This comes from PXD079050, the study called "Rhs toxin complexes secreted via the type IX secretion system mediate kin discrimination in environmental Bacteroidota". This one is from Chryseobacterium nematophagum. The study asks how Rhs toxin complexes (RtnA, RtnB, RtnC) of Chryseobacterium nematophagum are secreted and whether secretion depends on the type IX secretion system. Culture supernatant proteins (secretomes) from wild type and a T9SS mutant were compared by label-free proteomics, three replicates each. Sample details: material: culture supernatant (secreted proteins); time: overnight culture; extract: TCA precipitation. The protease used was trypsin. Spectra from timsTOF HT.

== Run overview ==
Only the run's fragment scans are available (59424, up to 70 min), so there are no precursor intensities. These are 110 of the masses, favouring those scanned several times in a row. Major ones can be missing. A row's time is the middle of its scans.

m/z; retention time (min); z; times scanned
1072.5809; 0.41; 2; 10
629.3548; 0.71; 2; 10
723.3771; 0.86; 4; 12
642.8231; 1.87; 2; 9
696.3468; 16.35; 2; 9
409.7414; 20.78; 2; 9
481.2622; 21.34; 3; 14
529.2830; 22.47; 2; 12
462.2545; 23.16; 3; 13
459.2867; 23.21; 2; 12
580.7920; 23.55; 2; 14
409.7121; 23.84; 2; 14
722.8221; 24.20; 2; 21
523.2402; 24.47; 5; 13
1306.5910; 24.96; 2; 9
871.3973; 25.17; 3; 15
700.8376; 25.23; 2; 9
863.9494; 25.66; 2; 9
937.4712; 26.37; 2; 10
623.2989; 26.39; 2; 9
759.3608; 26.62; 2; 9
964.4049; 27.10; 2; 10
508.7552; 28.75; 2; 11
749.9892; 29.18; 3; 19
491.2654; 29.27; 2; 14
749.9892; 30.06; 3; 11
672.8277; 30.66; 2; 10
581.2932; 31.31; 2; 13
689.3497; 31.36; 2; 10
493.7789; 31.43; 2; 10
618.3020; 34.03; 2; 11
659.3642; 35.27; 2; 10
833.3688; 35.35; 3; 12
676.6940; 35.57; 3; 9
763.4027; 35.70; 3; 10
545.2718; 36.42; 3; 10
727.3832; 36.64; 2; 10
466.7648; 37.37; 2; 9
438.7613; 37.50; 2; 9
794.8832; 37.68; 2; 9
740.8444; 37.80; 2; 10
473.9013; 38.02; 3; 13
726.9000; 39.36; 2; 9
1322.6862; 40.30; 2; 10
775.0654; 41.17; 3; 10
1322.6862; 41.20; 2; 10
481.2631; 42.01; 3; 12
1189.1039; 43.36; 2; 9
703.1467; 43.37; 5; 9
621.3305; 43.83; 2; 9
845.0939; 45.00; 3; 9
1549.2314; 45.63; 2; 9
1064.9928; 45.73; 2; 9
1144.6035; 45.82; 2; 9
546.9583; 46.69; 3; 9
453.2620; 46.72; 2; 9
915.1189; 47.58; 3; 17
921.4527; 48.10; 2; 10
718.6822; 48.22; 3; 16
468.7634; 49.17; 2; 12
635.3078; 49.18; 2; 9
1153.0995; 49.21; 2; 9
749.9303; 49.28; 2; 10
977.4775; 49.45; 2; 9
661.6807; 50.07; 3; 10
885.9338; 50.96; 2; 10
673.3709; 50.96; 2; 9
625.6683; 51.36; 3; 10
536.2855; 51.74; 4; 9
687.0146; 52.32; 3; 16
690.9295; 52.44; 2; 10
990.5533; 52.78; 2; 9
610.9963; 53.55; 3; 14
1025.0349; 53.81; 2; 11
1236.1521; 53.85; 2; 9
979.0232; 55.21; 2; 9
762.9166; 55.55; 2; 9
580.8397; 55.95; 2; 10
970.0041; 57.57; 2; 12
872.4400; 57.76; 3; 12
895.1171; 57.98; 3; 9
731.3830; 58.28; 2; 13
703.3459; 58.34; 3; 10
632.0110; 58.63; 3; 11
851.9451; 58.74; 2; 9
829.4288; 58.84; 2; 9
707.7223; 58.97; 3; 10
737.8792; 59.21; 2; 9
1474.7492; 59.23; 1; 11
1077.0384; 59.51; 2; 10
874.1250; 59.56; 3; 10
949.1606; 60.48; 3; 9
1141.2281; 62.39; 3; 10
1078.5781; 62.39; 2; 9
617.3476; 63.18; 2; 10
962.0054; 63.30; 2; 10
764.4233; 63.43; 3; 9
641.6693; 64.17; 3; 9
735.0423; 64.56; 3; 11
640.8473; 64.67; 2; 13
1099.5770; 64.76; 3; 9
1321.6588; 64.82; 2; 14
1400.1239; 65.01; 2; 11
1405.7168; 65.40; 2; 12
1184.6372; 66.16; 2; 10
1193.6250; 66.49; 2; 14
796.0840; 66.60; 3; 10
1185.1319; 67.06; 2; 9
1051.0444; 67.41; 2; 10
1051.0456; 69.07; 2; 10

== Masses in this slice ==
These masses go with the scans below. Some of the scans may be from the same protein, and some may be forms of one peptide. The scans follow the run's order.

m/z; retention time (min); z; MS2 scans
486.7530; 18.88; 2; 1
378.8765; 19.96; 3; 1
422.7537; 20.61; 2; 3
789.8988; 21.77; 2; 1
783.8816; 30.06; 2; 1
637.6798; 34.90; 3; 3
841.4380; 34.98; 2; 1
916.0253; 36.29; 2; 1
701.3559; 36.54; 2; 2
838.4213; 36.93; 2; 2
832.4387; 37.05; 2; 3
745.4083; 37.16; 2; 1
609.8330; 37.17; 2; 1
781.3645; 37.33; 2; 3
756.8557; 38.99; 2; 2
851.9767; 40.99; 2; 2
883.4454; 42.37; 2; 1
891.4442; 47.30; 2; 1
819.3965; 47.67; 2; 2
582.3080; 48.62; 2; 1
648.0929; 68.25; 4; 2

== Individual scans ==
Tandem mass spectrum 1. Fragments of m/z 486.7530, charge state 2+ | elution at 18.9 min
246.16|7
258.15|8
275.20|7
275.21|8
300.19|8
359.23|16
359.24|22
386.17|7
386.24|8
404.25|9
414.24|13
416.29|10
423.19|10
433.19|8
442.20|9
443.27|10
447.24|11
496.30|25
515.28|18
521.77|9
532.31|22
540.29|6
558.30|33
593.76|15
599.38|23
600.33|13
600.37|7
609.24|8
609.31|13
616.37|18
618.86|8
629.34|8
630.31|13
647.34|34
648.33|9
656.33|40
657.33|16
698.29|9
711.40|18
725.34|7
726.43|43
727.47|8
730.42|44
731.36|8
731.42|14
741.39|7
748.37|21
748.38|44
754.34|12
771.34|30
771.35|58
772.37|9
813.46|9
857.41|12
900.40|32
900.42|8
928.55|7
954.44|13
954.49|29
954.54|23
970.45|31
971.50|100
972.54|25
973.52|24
First choice: [-17.0265]-QLTDQEKK
Probability correct: 0.99
From: Gliding motility protein GldN (gldN, A0A3M7LAE5)
Annotated peaks: y6 at 748.38; y5 at 647.34; y4 at 532.31; y4-NH3 at 515.28; y5-NH3 at 630.31; b4-H2O at 423.19; y3 at 404.25; b6 at 698.29; y4-NH3^2 at 258.15; y6-NH3 at 731.36; y3-H2O at 386.24; y2 at 275.21
Likely also present: DGTRKPVTDAENC[+57.0215]HLAR [z=4] - y2 at 246.16; y3 at 359.24; y4 at 496.30; b5 at 558.30; y5 at 656.33; y8 at 970.45

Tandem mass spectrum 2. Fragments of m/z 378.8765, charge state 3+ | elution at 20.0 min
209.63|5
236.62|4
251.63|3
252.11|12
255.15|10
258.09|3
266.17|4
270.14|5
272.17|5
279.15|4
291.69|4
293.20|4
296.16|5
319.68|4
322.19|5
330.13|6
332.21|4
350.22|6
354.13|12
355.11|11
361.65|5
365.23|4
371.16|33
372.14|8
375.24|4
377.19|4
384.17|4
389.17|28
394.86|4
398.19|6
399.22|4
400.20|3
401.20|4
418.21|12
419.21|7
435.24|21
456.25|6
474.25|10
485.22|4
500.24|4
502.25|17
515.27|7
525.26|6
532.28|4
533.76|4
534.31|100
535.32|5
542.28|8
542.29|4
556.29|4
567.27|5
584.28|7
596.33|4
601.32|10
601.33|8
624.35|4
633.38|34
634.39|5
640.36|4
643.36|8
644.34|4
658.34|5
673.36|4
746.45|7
First choice: NHHIVVYPR
Probability correct: 0.99
From: Probable nicotinate-nucleotide adenylyltransferase (nadD, A0A3M7TBE6)
Annotated peaks: y4 at 534.31; y5 at 633.38; b3-H2O at 371.16; b3 at 389.17; y3 at 435.24; b4 at 502.25; b2 at 252.11; y3-NH3 at 418.21; y2-NH3 at 255.15; b5 at 601.32; b3-NH3 at 372.14; y6 at 746.45; b5-NH3 at 584.28; int HIV at 350.22; y2 at 272.17; b4-NH3 at 485.22; y6-NH3^2 at 365.23; b4^2 at 251.63

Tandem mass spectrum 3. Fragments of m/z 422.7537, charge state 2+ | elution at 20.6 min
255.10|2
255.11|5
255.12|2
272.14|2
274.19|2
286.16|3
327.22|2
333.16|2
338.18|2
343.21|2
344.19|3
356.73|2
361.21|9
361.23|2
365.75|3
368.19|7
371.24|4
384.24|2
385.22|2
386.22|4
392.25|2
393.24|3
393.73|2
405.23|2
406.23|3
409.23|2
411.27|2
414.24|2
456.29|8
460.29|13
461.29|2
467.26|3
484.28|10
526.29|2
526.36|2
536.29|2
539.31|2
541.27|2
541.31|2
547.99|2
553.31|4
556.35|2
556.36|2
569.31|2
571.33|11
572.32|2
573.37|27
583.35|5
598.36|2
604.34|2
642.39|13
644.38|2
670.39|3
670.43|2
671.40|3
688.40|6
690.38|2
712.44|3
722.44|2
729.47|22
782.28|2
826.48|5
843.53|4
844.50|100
First choice: DRLVSVR
Probability correct: 0.99
From: Gliding motility protein GldN (gldN, A0A3M7LAE5)
Annotated peaks: p at 844.50; y5 at 573.37; y6 at 729.47; y4 at 460.29; a6 at 642.39; b5 at 571.33; b4 at 484.28; y3 at 361.21; a4 at 456.29; b3-NH3 at 368.19; b2-NH3 at 255.11; b5-H2O at 553.31; b4-NH3 at 467.26; b6 at 670.39; y3-NH3 at 344.19; y6-NH3 at 712.44; b5^2 at 286.16; y6-NH3^2 at 356.73; y2 at 274.19; p-NH3^2 at 414.24; b2 at 272.14; b3 at 385.22; y3-H2O at 343.21; y5-NH3 at 556.35

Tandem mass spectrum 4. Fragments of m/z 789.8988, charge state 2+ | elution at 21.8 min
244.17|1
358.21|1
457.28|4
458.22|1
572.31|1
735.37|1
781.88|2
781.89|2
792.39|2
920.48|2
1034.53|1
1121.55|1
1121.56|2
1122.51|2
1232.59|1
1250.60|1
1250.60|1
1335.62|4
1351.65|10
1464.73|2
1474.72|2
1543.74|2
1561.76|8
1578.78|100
First choice: NLTESNKGYDVNPK
Probability correct: 0.99
From: S9 family peptidase (D1632_08400, A0A3M7LCC1)
Annotated peaks: p at 1578.78; y12 at 1351.65; y4 at 457.28; b12 at 1335.62; y10 at 1121.56; y7 at 792.39; y13 at 1464.73; b10 at 1122.51; y8 at 920.48; y9 at 1034.53; y3 at 358.21; y11 at 1250.60; y6 at 735.37; y2 at 244.17; y5 at 572.31; y11-H2O at 1232.59; b4 at 458.22

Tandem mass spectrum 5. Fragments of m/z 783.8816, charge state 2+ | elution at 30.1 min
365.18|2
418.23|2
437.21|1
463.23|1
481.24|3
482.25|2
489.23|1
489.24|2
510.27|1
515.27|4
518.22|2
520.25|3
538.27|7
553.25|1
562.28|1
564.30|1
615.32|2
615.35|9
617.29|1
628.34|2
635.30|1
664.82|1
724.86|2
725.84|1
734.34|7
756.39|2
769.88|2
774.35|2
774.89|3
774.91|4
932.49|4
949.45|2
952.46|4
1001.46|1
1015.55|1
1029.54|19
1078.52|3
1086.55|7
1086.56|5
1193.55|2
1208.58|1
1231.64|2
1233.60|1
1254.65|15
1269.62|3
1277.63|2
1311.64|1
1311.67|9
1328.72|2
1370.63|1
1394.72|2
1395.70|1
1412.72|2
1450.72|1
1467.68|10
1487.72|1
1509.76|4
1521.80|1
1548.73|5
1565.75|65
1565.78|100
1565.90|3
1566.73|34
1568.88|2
First choice: unidentified

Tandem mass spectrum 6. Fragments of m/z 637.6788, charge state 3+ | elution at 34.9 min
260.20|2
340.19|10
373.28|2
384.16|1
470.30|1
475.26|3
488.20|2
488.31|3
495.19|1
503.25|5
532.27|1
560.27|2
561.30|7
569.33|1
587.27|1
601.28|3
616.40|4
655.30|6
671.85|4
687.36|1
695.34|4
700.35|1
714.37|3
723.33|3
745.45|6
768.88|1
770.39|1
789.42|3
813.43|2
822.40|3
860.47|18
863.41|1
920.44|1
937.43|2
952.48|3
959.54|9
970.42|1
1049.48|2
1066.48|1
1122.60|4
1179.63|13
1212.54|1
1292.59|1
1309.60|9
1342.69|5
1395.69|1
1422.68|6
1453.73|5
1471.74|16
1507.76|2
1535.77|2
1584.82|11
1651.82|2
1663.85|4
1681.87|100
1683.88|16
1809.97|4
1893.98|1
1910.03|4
First choice: TKPLEYGYVDEKDILK
Probability correct: 0.99
From: Gliding motility protein GldN (gldN, A0A3M7LAE5)
Annotated peaks: y14 at 1681.87; y7 at 860.47; y12 at 1471.74; y10 at 1179.63; y13 at 1584.82; int PLE at 340.19; y8 at 959.54; y14^3 at 561.30; y6 at 745.45; y11 at 1342.69; int PLEY at 503.25; y12-H2O at 1453.73; y14-H2O at 1663.85; y9 at 1122.60; y15 at 1809.97; y11^2 at 671.85; y5 at 616.40; int PLEYGY at 723.33; b8 at 952.48; y4 at 488.31; b7 at 789.42; y3 at 373.28; int PLEYG at 560.27; b14 at 1651.82; int DEKD at 488.20; y2 at 260.20; b5 at 569.33; y4-H2O at 470.30; int YGY at 384.16

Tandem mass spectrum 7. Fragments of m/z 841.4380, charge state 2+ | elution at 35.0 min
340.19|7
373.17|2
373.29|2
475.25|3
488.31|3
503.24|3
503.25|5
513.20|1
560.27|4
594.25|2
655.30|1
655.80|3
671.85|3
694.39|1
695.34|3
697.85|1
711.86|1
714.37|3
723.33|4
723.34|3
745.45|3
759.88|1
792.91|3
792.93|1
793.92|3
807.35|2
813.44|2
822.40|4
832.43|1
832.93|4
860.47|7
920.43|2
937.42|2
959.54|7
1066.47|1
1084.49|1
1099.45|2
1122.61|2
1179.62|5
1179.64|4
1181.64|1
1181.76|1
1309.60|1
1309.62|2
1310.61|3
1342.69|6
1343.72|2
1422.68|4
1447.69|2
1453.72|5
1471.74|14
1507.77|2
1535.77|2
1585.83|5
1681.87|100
Against scan 6, this peptide measures about 229.15 Da lighter. Shared peaks include that scan's y6, y7, y8, y9, y10, y11, y11^2 and y12. Moved by the same mass: scan 6's b7 to 560.27 (b5 here), b8 to 723.33 (b6 here), b14 to 1422.68 (b12 here).
First choice: PLEYGYVDEKDILK
Probability correct: 0.99
From: Gliding motility protein GldN (gldN, A0A3M7LAE5)
Annotated peaks: p at 1681.87; y12 at 1471.74; y7 at 860.47; y8 at 959.54; b3 at 340.19; y11 at 1342.69; y12-H2O at 1453.72; y10 at 1179.62; b4 at 503.25; b5 at 560.27; b12 at 1422.68; b6 at 723.33; p-NH3^2 at 832.93; b7 at 822.40; a6 at 695.34; y6 at 745.45; y11^2 at 671.85; y4 at 488.31; a4 at 475.25; y13^2 at 792.91; y3 at 373.29; b8 at 937.42; y9 at 1122.61; b13 at 1535.77; int DEK at 373.17; a13 at 1507.77; b11 at 1309.60; b12^2 at 711.86; b9 at 1066.47; b11^2 at 655.30; p-H2O^2 at 832.43; int EYGY at 513.20; b13-NH3^2 at 759.88

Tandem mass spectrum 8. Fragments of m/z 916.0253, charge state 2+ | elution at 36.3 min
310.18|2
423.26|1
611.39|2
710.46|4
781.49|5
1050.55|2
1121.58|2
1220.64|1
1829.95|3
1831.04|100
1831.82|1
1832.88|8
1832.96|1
First choice: KVGVQVVAPDQSSLIYK
Probability correct: 0.90
From: S9 family peptidase (D1632_08400, A0A3M7LCC1)
Annotated peaks: p at 1831.04; b8 at 781.49; b7 at 710.46; y10 at 1121.58; y9 at 1050.55; b6 at 611.39; y2 at 310.18; y3 at 423.26; y11 at 1220.64

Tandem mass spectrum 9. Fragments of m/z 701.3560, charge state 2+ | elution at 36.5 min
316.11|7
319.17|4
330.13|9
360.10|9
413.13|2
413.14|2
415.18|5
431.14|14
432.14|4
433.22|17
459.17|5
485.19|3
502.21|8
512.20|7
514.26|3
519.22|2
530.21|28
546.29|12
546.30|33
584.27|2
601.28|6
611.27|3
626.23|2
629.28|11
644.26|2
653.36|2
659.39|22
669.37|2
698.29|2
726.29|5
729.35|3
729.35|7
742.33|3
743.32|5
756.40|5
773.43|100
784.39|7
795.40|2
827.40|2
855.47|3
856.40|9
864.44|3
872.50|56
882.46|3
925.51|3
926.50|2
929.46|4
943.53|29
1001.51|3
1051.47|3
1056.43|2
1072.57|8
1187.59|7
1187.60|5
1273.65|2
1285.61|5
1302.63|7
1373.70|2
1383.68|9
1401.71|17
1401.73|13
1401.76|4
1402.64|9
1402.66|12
First choice: VDDEAVNILNSGR
Probability correct: 0.99
From: Gliding motility protein GldN (gldN, A0A3M7LAE5)
Annotated peaks: y7 at 773.43; y8 at 872.50; y5 at 546.30; y9 at 943.53; b5 at 530.21; y6 at 659.39; y4 at 433.22; int DDEA at 431.14; b6 at 629.28; int DDE at 360.10; b3 at 330.13; b8 at 856.40; a5 at 502.21; y10 at 1072.57; int DEA at 316.11; b5-H2O at 512.20; y12 at 1302.63; a6 at 601.28; y7-NH3 at 756.40; int DEAV at 415.18; b4 at 459.17; b7 at 743.32; b7-NH3 at 726.29; y12-NH3 at 1285.61; y11 at 1187.60; y3 at 319.17; b6-H2O at 611.27; y8-NH3 at 855.47; y9-H2O at 925.51; y9-NH3 at 926.50

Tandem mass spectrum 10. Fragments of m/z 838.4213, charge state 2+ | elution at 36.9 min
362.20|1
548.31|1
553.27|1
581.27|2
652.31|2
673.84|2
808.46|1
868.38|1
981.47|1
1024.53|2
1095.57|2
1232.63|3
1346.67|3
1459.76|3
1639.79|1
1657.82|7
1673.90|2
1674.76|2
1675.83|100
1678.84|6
First choice: TDINHATDLFSVNTK
Probability correct: 0.99
From: S9 family peptidase (D1632_08400, A0A3M7LCC1)
Annotated peaks: p at 1675.83; y11 at 1232.63; y13 at 1459.76; y12 at 1346.67; b6 at 652.31; y9 at 1024.53; b5 at 581.27; y10 at 1095.57; y12^2 at 673.84; b8 at 868.38; a5 at 553.27; y5 at 548.31; y3 at 362.20; y7 at 808.46; b9 at 981.47

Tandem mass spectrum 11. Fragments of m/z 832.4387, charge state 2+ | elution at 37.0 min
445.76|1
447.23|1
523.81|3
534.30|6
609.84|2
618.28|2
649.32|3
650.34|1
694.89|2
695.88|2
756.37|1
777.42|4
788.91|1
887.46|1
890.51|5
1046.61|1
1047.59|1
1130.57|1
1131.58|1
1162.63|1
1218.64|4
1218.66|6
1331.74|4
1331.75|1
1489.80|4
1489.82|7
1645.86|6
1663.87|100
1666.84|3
First choice: SSTGLGDGVIKDYVPR
Probability correct: 0.99
From: Gliding motility protein GldN (gldN, A0A3M7LAE5)
Annotated peaks: p at 1663.87; y4 at 534.30; y7 at 890.51; y12 at 1331.74; y6 at 777.42; y11 at 1218.64; y14 at 1489.80; y5 at 649.32; y9^2 at 523.81; y11^2 at 609.84; b7 at 618.28; y13^2 at 694.89; b12 13C at 1131.58; y9 at 1046.61; b12 at 1130.57; y15^2 at 788.91; b10 at 887.46

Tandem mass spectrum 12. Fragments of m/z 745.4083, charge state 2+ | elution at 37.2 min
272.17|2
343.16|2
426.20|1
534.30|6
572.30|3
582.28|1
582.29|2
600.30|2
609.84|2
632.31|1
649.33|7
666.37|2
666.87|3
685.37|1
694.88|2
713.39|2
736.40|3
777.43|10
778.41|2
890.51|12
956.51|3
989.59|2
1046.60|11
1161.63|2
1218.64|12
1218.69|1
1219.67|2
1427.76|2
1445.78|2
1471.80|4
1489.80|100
Against scan 11, this peptide measures about 174.06 Da lighter. The peaks in common include that scan's y4, y5, y6, y7, y9, y11^2 and y13^2. Shifted by that mass: scan 11's b12 to 956.51 (b10 here).
First choice: TGLGDGVIKDYVPR
Probability correct: 0.99
From: Gliding motility protein GldN (gldN, A0A3M7LAE5)
Annotated peaks: p at 1489.80; y7 at 890.51; b12 at 1218.64; y9 at 1046.60; y6 at 777.43; y5 at 649.33; y4 at 534.30; y10-H2O^2 at 572.30; y12^2 13C at 666.87; p-H2O^2 at 736.40; b10 at 956.51; b7 at 600.30; y2 at 272.17; y12^2 at 666.37; y11^2 at 609.84; y10 at 1161.63; y8 at 989.59; b8 at 713.39; y13^2 at 694.88; b7-H2O at 582.29; int GLGD at 343.16; b5-H2O at 426.20; y5-NH3 at 632.31

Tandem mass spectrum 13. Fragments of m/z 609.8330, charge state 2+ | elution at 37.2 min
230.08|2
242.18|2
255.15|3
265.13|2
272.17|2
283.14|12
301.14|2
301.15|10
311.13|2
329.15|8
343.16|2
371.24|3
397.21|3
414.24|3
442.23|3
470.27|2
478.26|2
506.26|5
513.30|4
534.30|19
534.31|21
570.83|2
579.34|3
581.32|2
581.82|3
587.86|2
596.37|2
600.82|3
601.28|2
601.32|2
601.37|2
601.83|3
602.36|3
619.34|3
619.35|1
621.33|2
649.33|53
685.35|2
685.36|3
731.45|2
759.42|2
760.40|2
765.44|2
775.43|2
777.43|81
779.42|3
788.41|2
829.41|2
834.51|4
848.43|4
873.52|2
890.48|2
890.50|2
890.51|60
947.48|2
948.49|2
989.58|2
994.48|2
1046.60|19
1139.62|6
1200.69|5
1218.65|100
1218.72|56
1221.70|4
Compared with scan 12, this peptide measures about 271.15 Da lighter. Shared peaks include scan 12's y2, y4, y5, y6, y7, y8 and y9. Shifted by that mass: scan 12's b7 to 329.15 (b4 here), b8 to 442.23 (b5 here), b12 to 947.48 (b9 here).
First choice: GDGVIKDYVPR
Probability correct: 0.99
From: Gliding motility protein GldN (gldN, A0A3M7LAE5)
Annotated peaks: p at 1218.65; y6 at 777.43; y7 at 890.51; y5 at 649.33; y4 at 534.30; y9 at 1046.60; a4 at 301.15; b4 at 329.15; y3 at 371.24; a5 at 414.24; y10^2 13C at 581.82; y2-NH3 at 255.15; b5 at 442.23; p-H2O^2 at 600.82; b4-H2O at 311.13; p-NH3^2 at 601.32; y10^2 at 581.32; y6-H2O at 759.42; y8 at 989.58; y2 at 272.17; int IK at 242.18; y6-NH3 at 760.40; b3 at 230.08; b9 at 947.48; b9 13C at 948.49

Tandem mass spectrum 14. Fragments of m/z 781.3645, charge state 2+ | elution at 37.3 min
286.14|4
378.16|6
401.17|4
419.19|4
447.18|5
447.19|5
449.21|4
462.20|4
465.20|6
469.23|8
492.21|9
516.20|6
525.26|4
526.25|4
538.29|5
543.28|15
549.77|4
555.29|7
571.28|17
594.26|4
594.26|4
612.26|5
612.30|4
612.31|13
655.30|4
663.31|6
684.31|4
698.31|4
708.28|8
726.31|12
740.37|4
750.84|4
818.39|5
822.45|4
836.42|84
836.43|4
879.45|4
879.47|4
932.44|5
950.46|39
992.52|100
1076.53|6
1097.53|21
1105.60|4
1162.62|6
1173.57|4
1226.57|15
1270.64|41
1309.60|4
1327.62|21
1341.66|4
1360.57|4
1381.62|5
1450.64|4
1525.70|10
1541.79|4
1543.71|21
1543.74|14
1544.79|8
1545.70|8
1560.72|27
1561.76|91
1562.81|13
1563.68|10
First choice: AYTEFNPSNYVEK
Probability correct: 0.99
From: S9 family peptidase (D1632_08400, A0A3M7LCC1)
Annotated peaks: y7 at 836.42; y8 at 950.46; y9 at 1097.53; y11 at 1327.62; y10 at 1226.57; b6 at 726.31; int TEFN at 492.21; b4 at 465.20; int TEF at 378.16; b4-H2O at 447.19; y8-H2O at 932.44; b5 at 612.26; y4 at 538.29; y7-H2O at 818.39; a6 at 698.31; y11-H2O^2 at 655.30; y11-H2O at 1309.60; int PSNY at 462.20; b5-H2O at 594.26

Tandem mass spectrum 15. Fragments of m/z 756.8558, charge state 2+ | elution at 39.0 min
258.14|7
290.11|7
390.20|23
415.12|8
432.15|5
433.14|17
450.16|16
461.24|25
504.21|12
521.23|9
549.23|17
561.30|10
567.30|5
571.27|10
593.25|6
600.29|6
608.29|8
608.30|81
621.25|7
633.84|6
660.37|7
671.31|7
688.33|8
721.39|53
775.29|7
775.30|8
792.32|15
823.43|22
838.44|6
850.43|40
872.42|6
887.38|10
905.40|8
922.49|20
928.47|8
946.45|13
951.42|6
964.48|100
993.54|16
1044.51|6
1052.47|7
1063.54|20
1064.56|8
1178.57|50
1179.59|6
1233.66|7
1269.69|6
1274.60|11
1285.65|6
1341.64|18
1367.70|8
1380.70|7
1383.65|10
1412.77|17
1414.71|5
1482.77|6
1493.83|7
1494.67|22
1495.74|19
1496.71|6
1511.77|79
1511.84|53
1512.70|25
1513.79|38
First choice: GNYDVNEIFADQK
Probability correct: 0.99
From: S9 family peptidase (D1632_08400, A0A3M7LCC1)
Annotated peaks: y8 at 964.48; y5 at 608.30; y6 at 721.39; y10 at 1178.57; y7 at 850.43; y4 at 461.24; p at 1512.70; y3 at 390.20; y9 at 1063.54; y11 at 1341.64; b5 at 549.23; b4-NH3 at 433.14; b4 at 450.16; b7 at 792.32; a5 at 521.23; b8 at 905.40; b7-NH3 at 775.29; b9 at 1052.47; y2-NH3 at 258.14; b4-H2O at 432.15

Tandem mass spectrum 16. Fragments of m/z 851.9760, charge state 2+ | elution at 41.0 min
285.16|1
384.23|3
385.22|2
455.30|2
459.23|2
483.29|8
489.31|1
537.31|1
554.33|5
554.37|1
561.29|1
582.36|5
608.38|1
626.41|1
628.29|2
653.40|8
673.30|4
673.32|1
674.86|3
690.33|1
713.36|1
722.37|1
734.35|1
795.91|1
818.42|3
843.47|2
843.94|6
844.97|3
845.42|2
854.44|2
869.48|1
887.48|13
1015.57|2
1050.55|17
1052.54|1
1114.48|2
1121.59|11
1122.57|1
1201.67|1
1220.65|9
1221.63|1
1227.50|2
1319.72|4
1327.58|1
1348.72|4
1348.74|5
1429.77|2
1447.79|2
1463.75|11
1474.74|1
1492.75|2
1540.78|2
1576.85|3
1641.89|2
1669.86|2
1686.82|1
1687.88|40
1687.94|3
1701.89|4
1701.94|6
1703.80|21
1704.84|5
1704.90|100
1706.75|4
Against scan 8, this peptide measures about 128.10 Da lighter. Recurring here: scan 8's y9, y10 and y11. Moved by the same mass: scan 8's b6 to 483.29 (b5 here), b7 to 582.36 (b6 here), b8 to 653.40 (b7 here).
First choice: VGVQVVAPDQSSLIYK
Probability correct: 0.90
From: S9 family peptidase (D1632_08400, A0A3M7LCC1)
Annotated peaks: y9 at 1050.55; y10 at 1121.59; y11 at 1220.65; b5 at 483.29; b7 at 653.40; b6 at 582.36; y12 at 1319.72; b4 at 384.23; y13 at 1447.79; y13-H2O at 1429.77; p-NH3^2 at 843.47; y10^2 at 561.29; a6 at 554.37

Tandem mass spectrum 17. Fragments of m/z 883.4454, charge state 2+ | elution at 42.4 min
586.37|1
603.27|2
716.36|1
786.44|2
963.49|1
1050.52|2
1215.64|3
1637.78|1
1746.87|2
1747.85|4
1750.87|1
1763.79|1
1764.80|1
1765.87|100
First choice: KNSSADLSFDDLINAR
Probability correct: 0.90
From: Gliding motility protein GldN (gldN, A0A3M7LAE5)
Annotated peaks: p at 1765.87; y9 at 1050.52; b6 at 603.27; y8 at 963.49; b7 at 716.36; y15 at 1637.78; y5 at 586.37

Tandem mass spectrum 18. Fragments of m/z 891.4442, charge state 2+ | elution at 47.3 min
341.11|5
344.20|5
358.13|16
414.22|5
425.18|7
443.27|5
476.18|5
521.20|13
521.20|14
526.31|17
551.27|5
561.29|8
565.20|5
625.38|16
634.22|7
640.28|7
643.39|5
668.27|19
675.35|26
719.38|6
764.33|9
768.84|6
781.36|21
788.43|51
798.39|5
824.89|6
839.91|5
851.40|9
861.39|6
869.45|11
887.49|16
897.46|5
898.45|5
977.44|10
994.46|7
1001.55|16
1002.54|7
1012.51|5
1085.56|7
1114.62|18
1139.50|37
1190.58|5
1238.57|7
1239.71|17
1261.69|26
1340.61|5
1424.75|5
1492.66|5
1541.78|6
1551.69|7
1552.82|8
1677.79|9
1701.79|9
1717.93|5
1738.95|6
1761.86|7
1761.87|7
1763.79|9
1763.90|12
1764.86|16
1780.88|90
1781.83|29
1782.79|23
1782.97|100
First choice: NENYFLNVLNNQATK
Probability correct: 0.99
From: S9 family peptidase (D1632_08400, A0A3M7LCC1)
Annotated peaks: y7 at 788.43; y6 at 675.35; y11 at 1261.69; b6 at 781.36; b5 at 668.27; y10 at 1114.62; y9 at 1001.55; b3 at 358.13; y8 at 887.49; b4 at 521.20; b8-NH3 at 977.44; b6-NH3 at 764.33; y5 at 561.29; int NYF at 425.18; b8 at 994.46; b3-NH3 at 341.11; y12 at 1424.75

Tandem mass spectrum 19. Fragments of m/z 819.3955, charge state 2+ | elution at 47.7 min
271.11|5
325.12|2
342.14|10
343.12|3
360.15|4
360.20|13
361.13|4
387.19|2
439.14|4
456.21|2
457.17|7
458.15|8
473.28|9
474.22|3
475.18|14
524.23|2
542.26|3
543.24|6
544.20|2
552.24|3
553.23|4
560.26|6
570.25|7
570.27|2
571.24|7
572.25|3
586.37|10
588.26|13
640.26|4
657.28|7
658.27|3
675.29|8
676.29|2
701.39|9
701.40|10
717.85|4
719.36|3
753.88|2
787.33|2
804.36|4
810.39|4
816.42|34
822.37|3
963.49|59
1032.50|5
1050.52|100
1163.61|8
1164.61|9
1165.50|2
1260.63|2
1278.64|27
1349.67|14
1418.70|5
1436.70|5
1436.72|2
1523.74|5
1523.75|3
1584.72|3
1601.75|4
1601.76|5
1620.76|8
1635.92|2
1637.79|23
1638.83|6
Relative to scan 17, the neutral mass is about 128.10 Da lighter. Shared peaks include that scan's y5, y8 and y9. Moved by the same mass: scan 17's b6 to 475.18 (b5 here), b7 to 588.26 (b6 here).
First choice: NSSADLSFDDLINAR
Probability correct: 0.99
From: Gliding motility protein GldN (gldN, A0A3M7LAE5)
Annotated peaks: y9 at 1050.52; y8 at 963.49; y7 at 816.42; y11 at 1278.64; p at 1637.79; y12 at 1349.67; b5 at 475.18; b6 at 588.26; y3 at 360.20; b4-H2O at 342.14; y5 at 586.37; y10 13C at 1164.61; y6 at 701.39; y4 at 473.28; b5-NH3 at 458.15; y10 at 1163.61; b7 at 675.29; b6-H2O at 570.25; b6-NH3 at 571.24; b5-H2O at 457.17; b7-H2O at 657.28; a6 at 560.26; y13 at 1436.70; b3-H2O at 271.11; y13-H2O at 1418.70; y14 at 1523.74; y9-H2O at 1032.50; int SSAD at 361.13; p-H2O^2 at 810.39; b4 at 360.15; b8-H2O at 804.36; b7-NH3 at 658.27; b4-NH3 at 343.12; b8 at 822.37; y11-H2O at 1260.63; b11 at 1165.50; int SADL at 387.19

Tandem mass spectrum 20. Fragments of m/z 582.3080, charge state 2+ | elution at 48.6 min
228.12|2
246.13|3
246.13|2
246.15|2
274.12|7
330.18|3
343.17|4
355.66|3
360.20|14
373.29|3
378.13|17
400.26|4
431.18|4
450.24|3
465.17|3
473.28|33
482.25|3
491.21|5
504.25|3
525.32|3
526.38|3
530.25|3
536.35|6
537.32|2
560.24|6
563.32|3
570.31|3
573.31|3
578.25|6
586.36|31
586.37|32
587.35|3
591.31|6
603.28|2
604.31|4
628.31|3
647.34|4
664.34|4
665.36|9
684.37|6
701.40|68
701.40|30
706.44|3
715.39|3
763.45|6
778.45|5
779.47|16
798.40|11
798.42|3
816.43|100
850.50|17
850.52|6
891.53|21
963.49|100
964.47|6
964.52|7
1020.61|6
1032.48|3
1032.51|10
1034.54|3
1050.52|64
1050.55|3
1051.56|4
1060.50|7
Relative to scan 19, the neutral mass is about 474.17 Da lighter. Recurring here: scan 19's y3, y4, y5, y6, y7, y8 and y9.
First choice: LSFDDLINAR
Probability correct: 0.99
From: Gliding motility protein GldN (gldN, A0A3M7LAE5)
Annotated peaks: y7 at 816.43; y8 at 963.49; y6 at 701.40; y9 at 1050.52; y4 at 473.28; y5 at 586.36; y3 at 360.20; y7-H2O at 798.40; y9-H2O at 1032.51; b5 at 578.25; y6-NH3 at 684.37; b5-H2O at 560.24; int FDDL at 491.21; y3-NH3 at 343.17; y8^2 at 482.25; int SFDD at 465.17; b3-H2O at 330.18

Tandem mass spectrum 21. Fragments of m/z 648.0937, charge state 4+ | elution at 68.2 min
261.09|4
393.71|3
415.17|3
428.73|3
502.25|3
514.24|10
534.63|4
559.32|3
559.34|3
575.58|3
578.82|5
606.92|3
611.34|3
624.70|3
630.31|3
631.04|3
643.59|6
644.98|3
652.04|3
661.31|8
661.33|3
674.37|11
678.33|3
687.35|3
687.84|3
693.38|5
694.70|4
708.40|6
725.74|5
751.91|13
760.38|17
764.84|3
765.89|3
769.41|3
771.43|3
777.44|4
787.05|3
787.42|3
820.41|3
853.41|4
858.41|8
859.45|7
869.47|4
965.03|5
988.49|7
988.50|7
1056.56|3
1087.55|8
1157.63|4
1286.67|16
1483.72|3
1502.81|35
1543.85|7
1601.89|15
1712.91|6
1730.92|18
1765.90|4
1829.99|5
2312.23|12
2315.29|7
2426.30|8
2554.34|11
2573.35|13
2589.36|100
First choice: YNHVFVVEVSEKVDAAKDLLEGK
Probability correct: 0.99
From: S9 family peptidase (D1632_08400, A0A3M7LCC1)
Annotated peaks: p at 2589.36; y14 at 1502.81; y16 at 1730.92; b6 at 760.38; y15 at 1601.89; y14^2 at 751.91; y21 at 2312.23; y6 at 674.37; b4 at 514.24; b9 at 1087.55; y22 at 2426.30; b5 at 661.31; b8 at 988.49; b7 at 859.45; y13^2 at 708.40; y16-H2O at 1712.91; p-H2O^4 at 643.59; y17 at 1829.99; y20^3 at 725.74; y18^2 at 965.03; y21^4 at 578.82; b2-NH3 at 261.09; y15^3 at 534.63; b13^2 at 765.89; y21^3 at 771.43; y5 at 559.34; b3 at 415.17

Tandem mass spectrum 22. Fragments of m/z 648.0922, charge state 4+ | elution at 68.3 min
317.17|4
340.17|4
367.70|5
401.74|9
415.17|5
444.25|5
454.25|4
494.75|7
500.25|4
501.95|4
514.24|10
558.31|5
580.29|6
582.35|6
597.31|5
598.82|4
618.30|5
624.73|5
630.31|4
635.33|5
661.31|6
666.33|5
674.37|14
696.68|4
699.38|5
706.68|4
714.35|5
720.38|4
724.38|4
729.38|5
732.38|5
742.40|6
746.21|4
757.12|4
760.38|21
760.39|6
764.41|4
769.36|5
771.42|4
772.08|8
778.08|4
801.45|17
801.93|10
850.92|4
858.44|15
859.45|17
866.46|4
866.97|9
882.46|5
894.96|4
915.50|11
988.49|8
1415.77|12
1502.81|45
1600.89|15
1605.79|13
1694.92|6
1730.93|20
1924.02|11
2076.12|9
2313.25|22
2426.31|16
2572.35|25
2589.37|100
The same precursor as scan 21 and at about the same time. Recurring here: scan 21's b6, b7, b8, y6, y14, y16, y21^3 and y22.
First choice: YNHVFVVEVSEKVDAAKDLLEGK
Probability correct: 0.99
From: S9 family peptidase (D1632_08400, A0A3M7LCC1)
Annotated peaks: p at 2589.37; y14 at 1502.81; b6 at 760.38; y16 at 1730.93; y15^2 at 801.45; b7 at 859.45; y22 at 2426.31; y6 at 674.37; y13 at 1415.77; y17^2 at 915.50; b4 at 514.24; y7^2 at 401.74; y19 at 2076.12; b8 at 988.49; b8^2 at 494.75; b5 at 661.31; b3 at 415.17; y13-H2O^2 at 699.38; int VSEK at 444.25; y21^3 at 771.42

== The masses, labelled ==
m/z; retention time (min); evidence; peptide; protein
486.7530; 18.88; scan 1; [-17.0265]-QLTDQEKK; gldN
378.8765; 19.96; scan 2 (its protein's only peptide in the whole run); NHHIVVYPR; nadD (rests on one peptide)
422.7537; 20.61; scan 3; DRLVSVR; gldN
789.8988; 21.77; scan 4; NLTESNKGYDVNPK; S9 family peptidase (A0A3M7LCC1)
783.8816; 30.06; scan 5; unassigned; -
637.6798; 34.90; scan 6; TKPLEYGYVDEKDILK; gldN
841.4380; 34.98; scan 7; PLEYGYVDEKDILK; gldN
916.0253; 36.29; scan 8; KVGVQVVAPDQSSLIYK; S9 family peptidase (A0A3M7LCC1)
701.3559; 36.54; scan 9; VDDEAVNILNSGR; gldN
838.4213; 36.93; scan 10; TDINHATDLFSVNTK; S9 family peptidase (A0A3M7LCC1)
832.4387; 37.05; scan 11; SSTGLGDGVIKDYVPR; gldN
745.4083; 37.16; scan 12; TGLGDGVIKDYVPR; gldN
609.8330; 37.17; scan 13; GDGVIKDYVPR; gldN
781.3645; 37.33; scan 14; AYTEFNPSNYVEK; S9 family peptidase (A0A3M7LCC1)
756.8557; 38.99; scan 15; GNYDVNEIFADQK; S9 family peptidase (A0A3M7LCC1)
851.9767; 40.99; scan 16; VGVQVVAPDQSSLIYK; S9 family peptidase (A0A3M7LCC1)
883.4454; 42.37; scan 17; KNSSADLSFDDLINAR; gldN
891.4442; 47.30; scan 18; NENYFLNVLNNQATK; S9 family peptidase (A0A3M7LCC1)
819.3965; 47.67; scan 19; NSSADLSFDDLINAR; gldN
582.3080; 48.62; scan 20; LSFDDLINAR; gldN
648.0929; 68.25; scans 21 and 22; YNHVFVVEVSEKVDAAKDLLEGK; S9 family peptidase (A0A3M7LCC1)

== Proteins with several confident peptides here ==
- Scans 1, 3, 6, 7, 9, 11, 12, 13, 17, 19 and 20: 11 peptides of Gliding motility protein GldN (gldN, A0A3M7LAE5). These scans cover residues 50-65, 132-159, 247-262 and 271-286 of its 312 residues.
- Scans 4, 8, 10, 14, 15, 16, 18, 21 and 22: 8 peptides of S9 family peptidase (D1632_08400, A0A3M7LCC1). These scans cover residues 32-48, 61-75, 174-196, 252-265, 352-364, 372-386 and 584-596 of its 664 residues.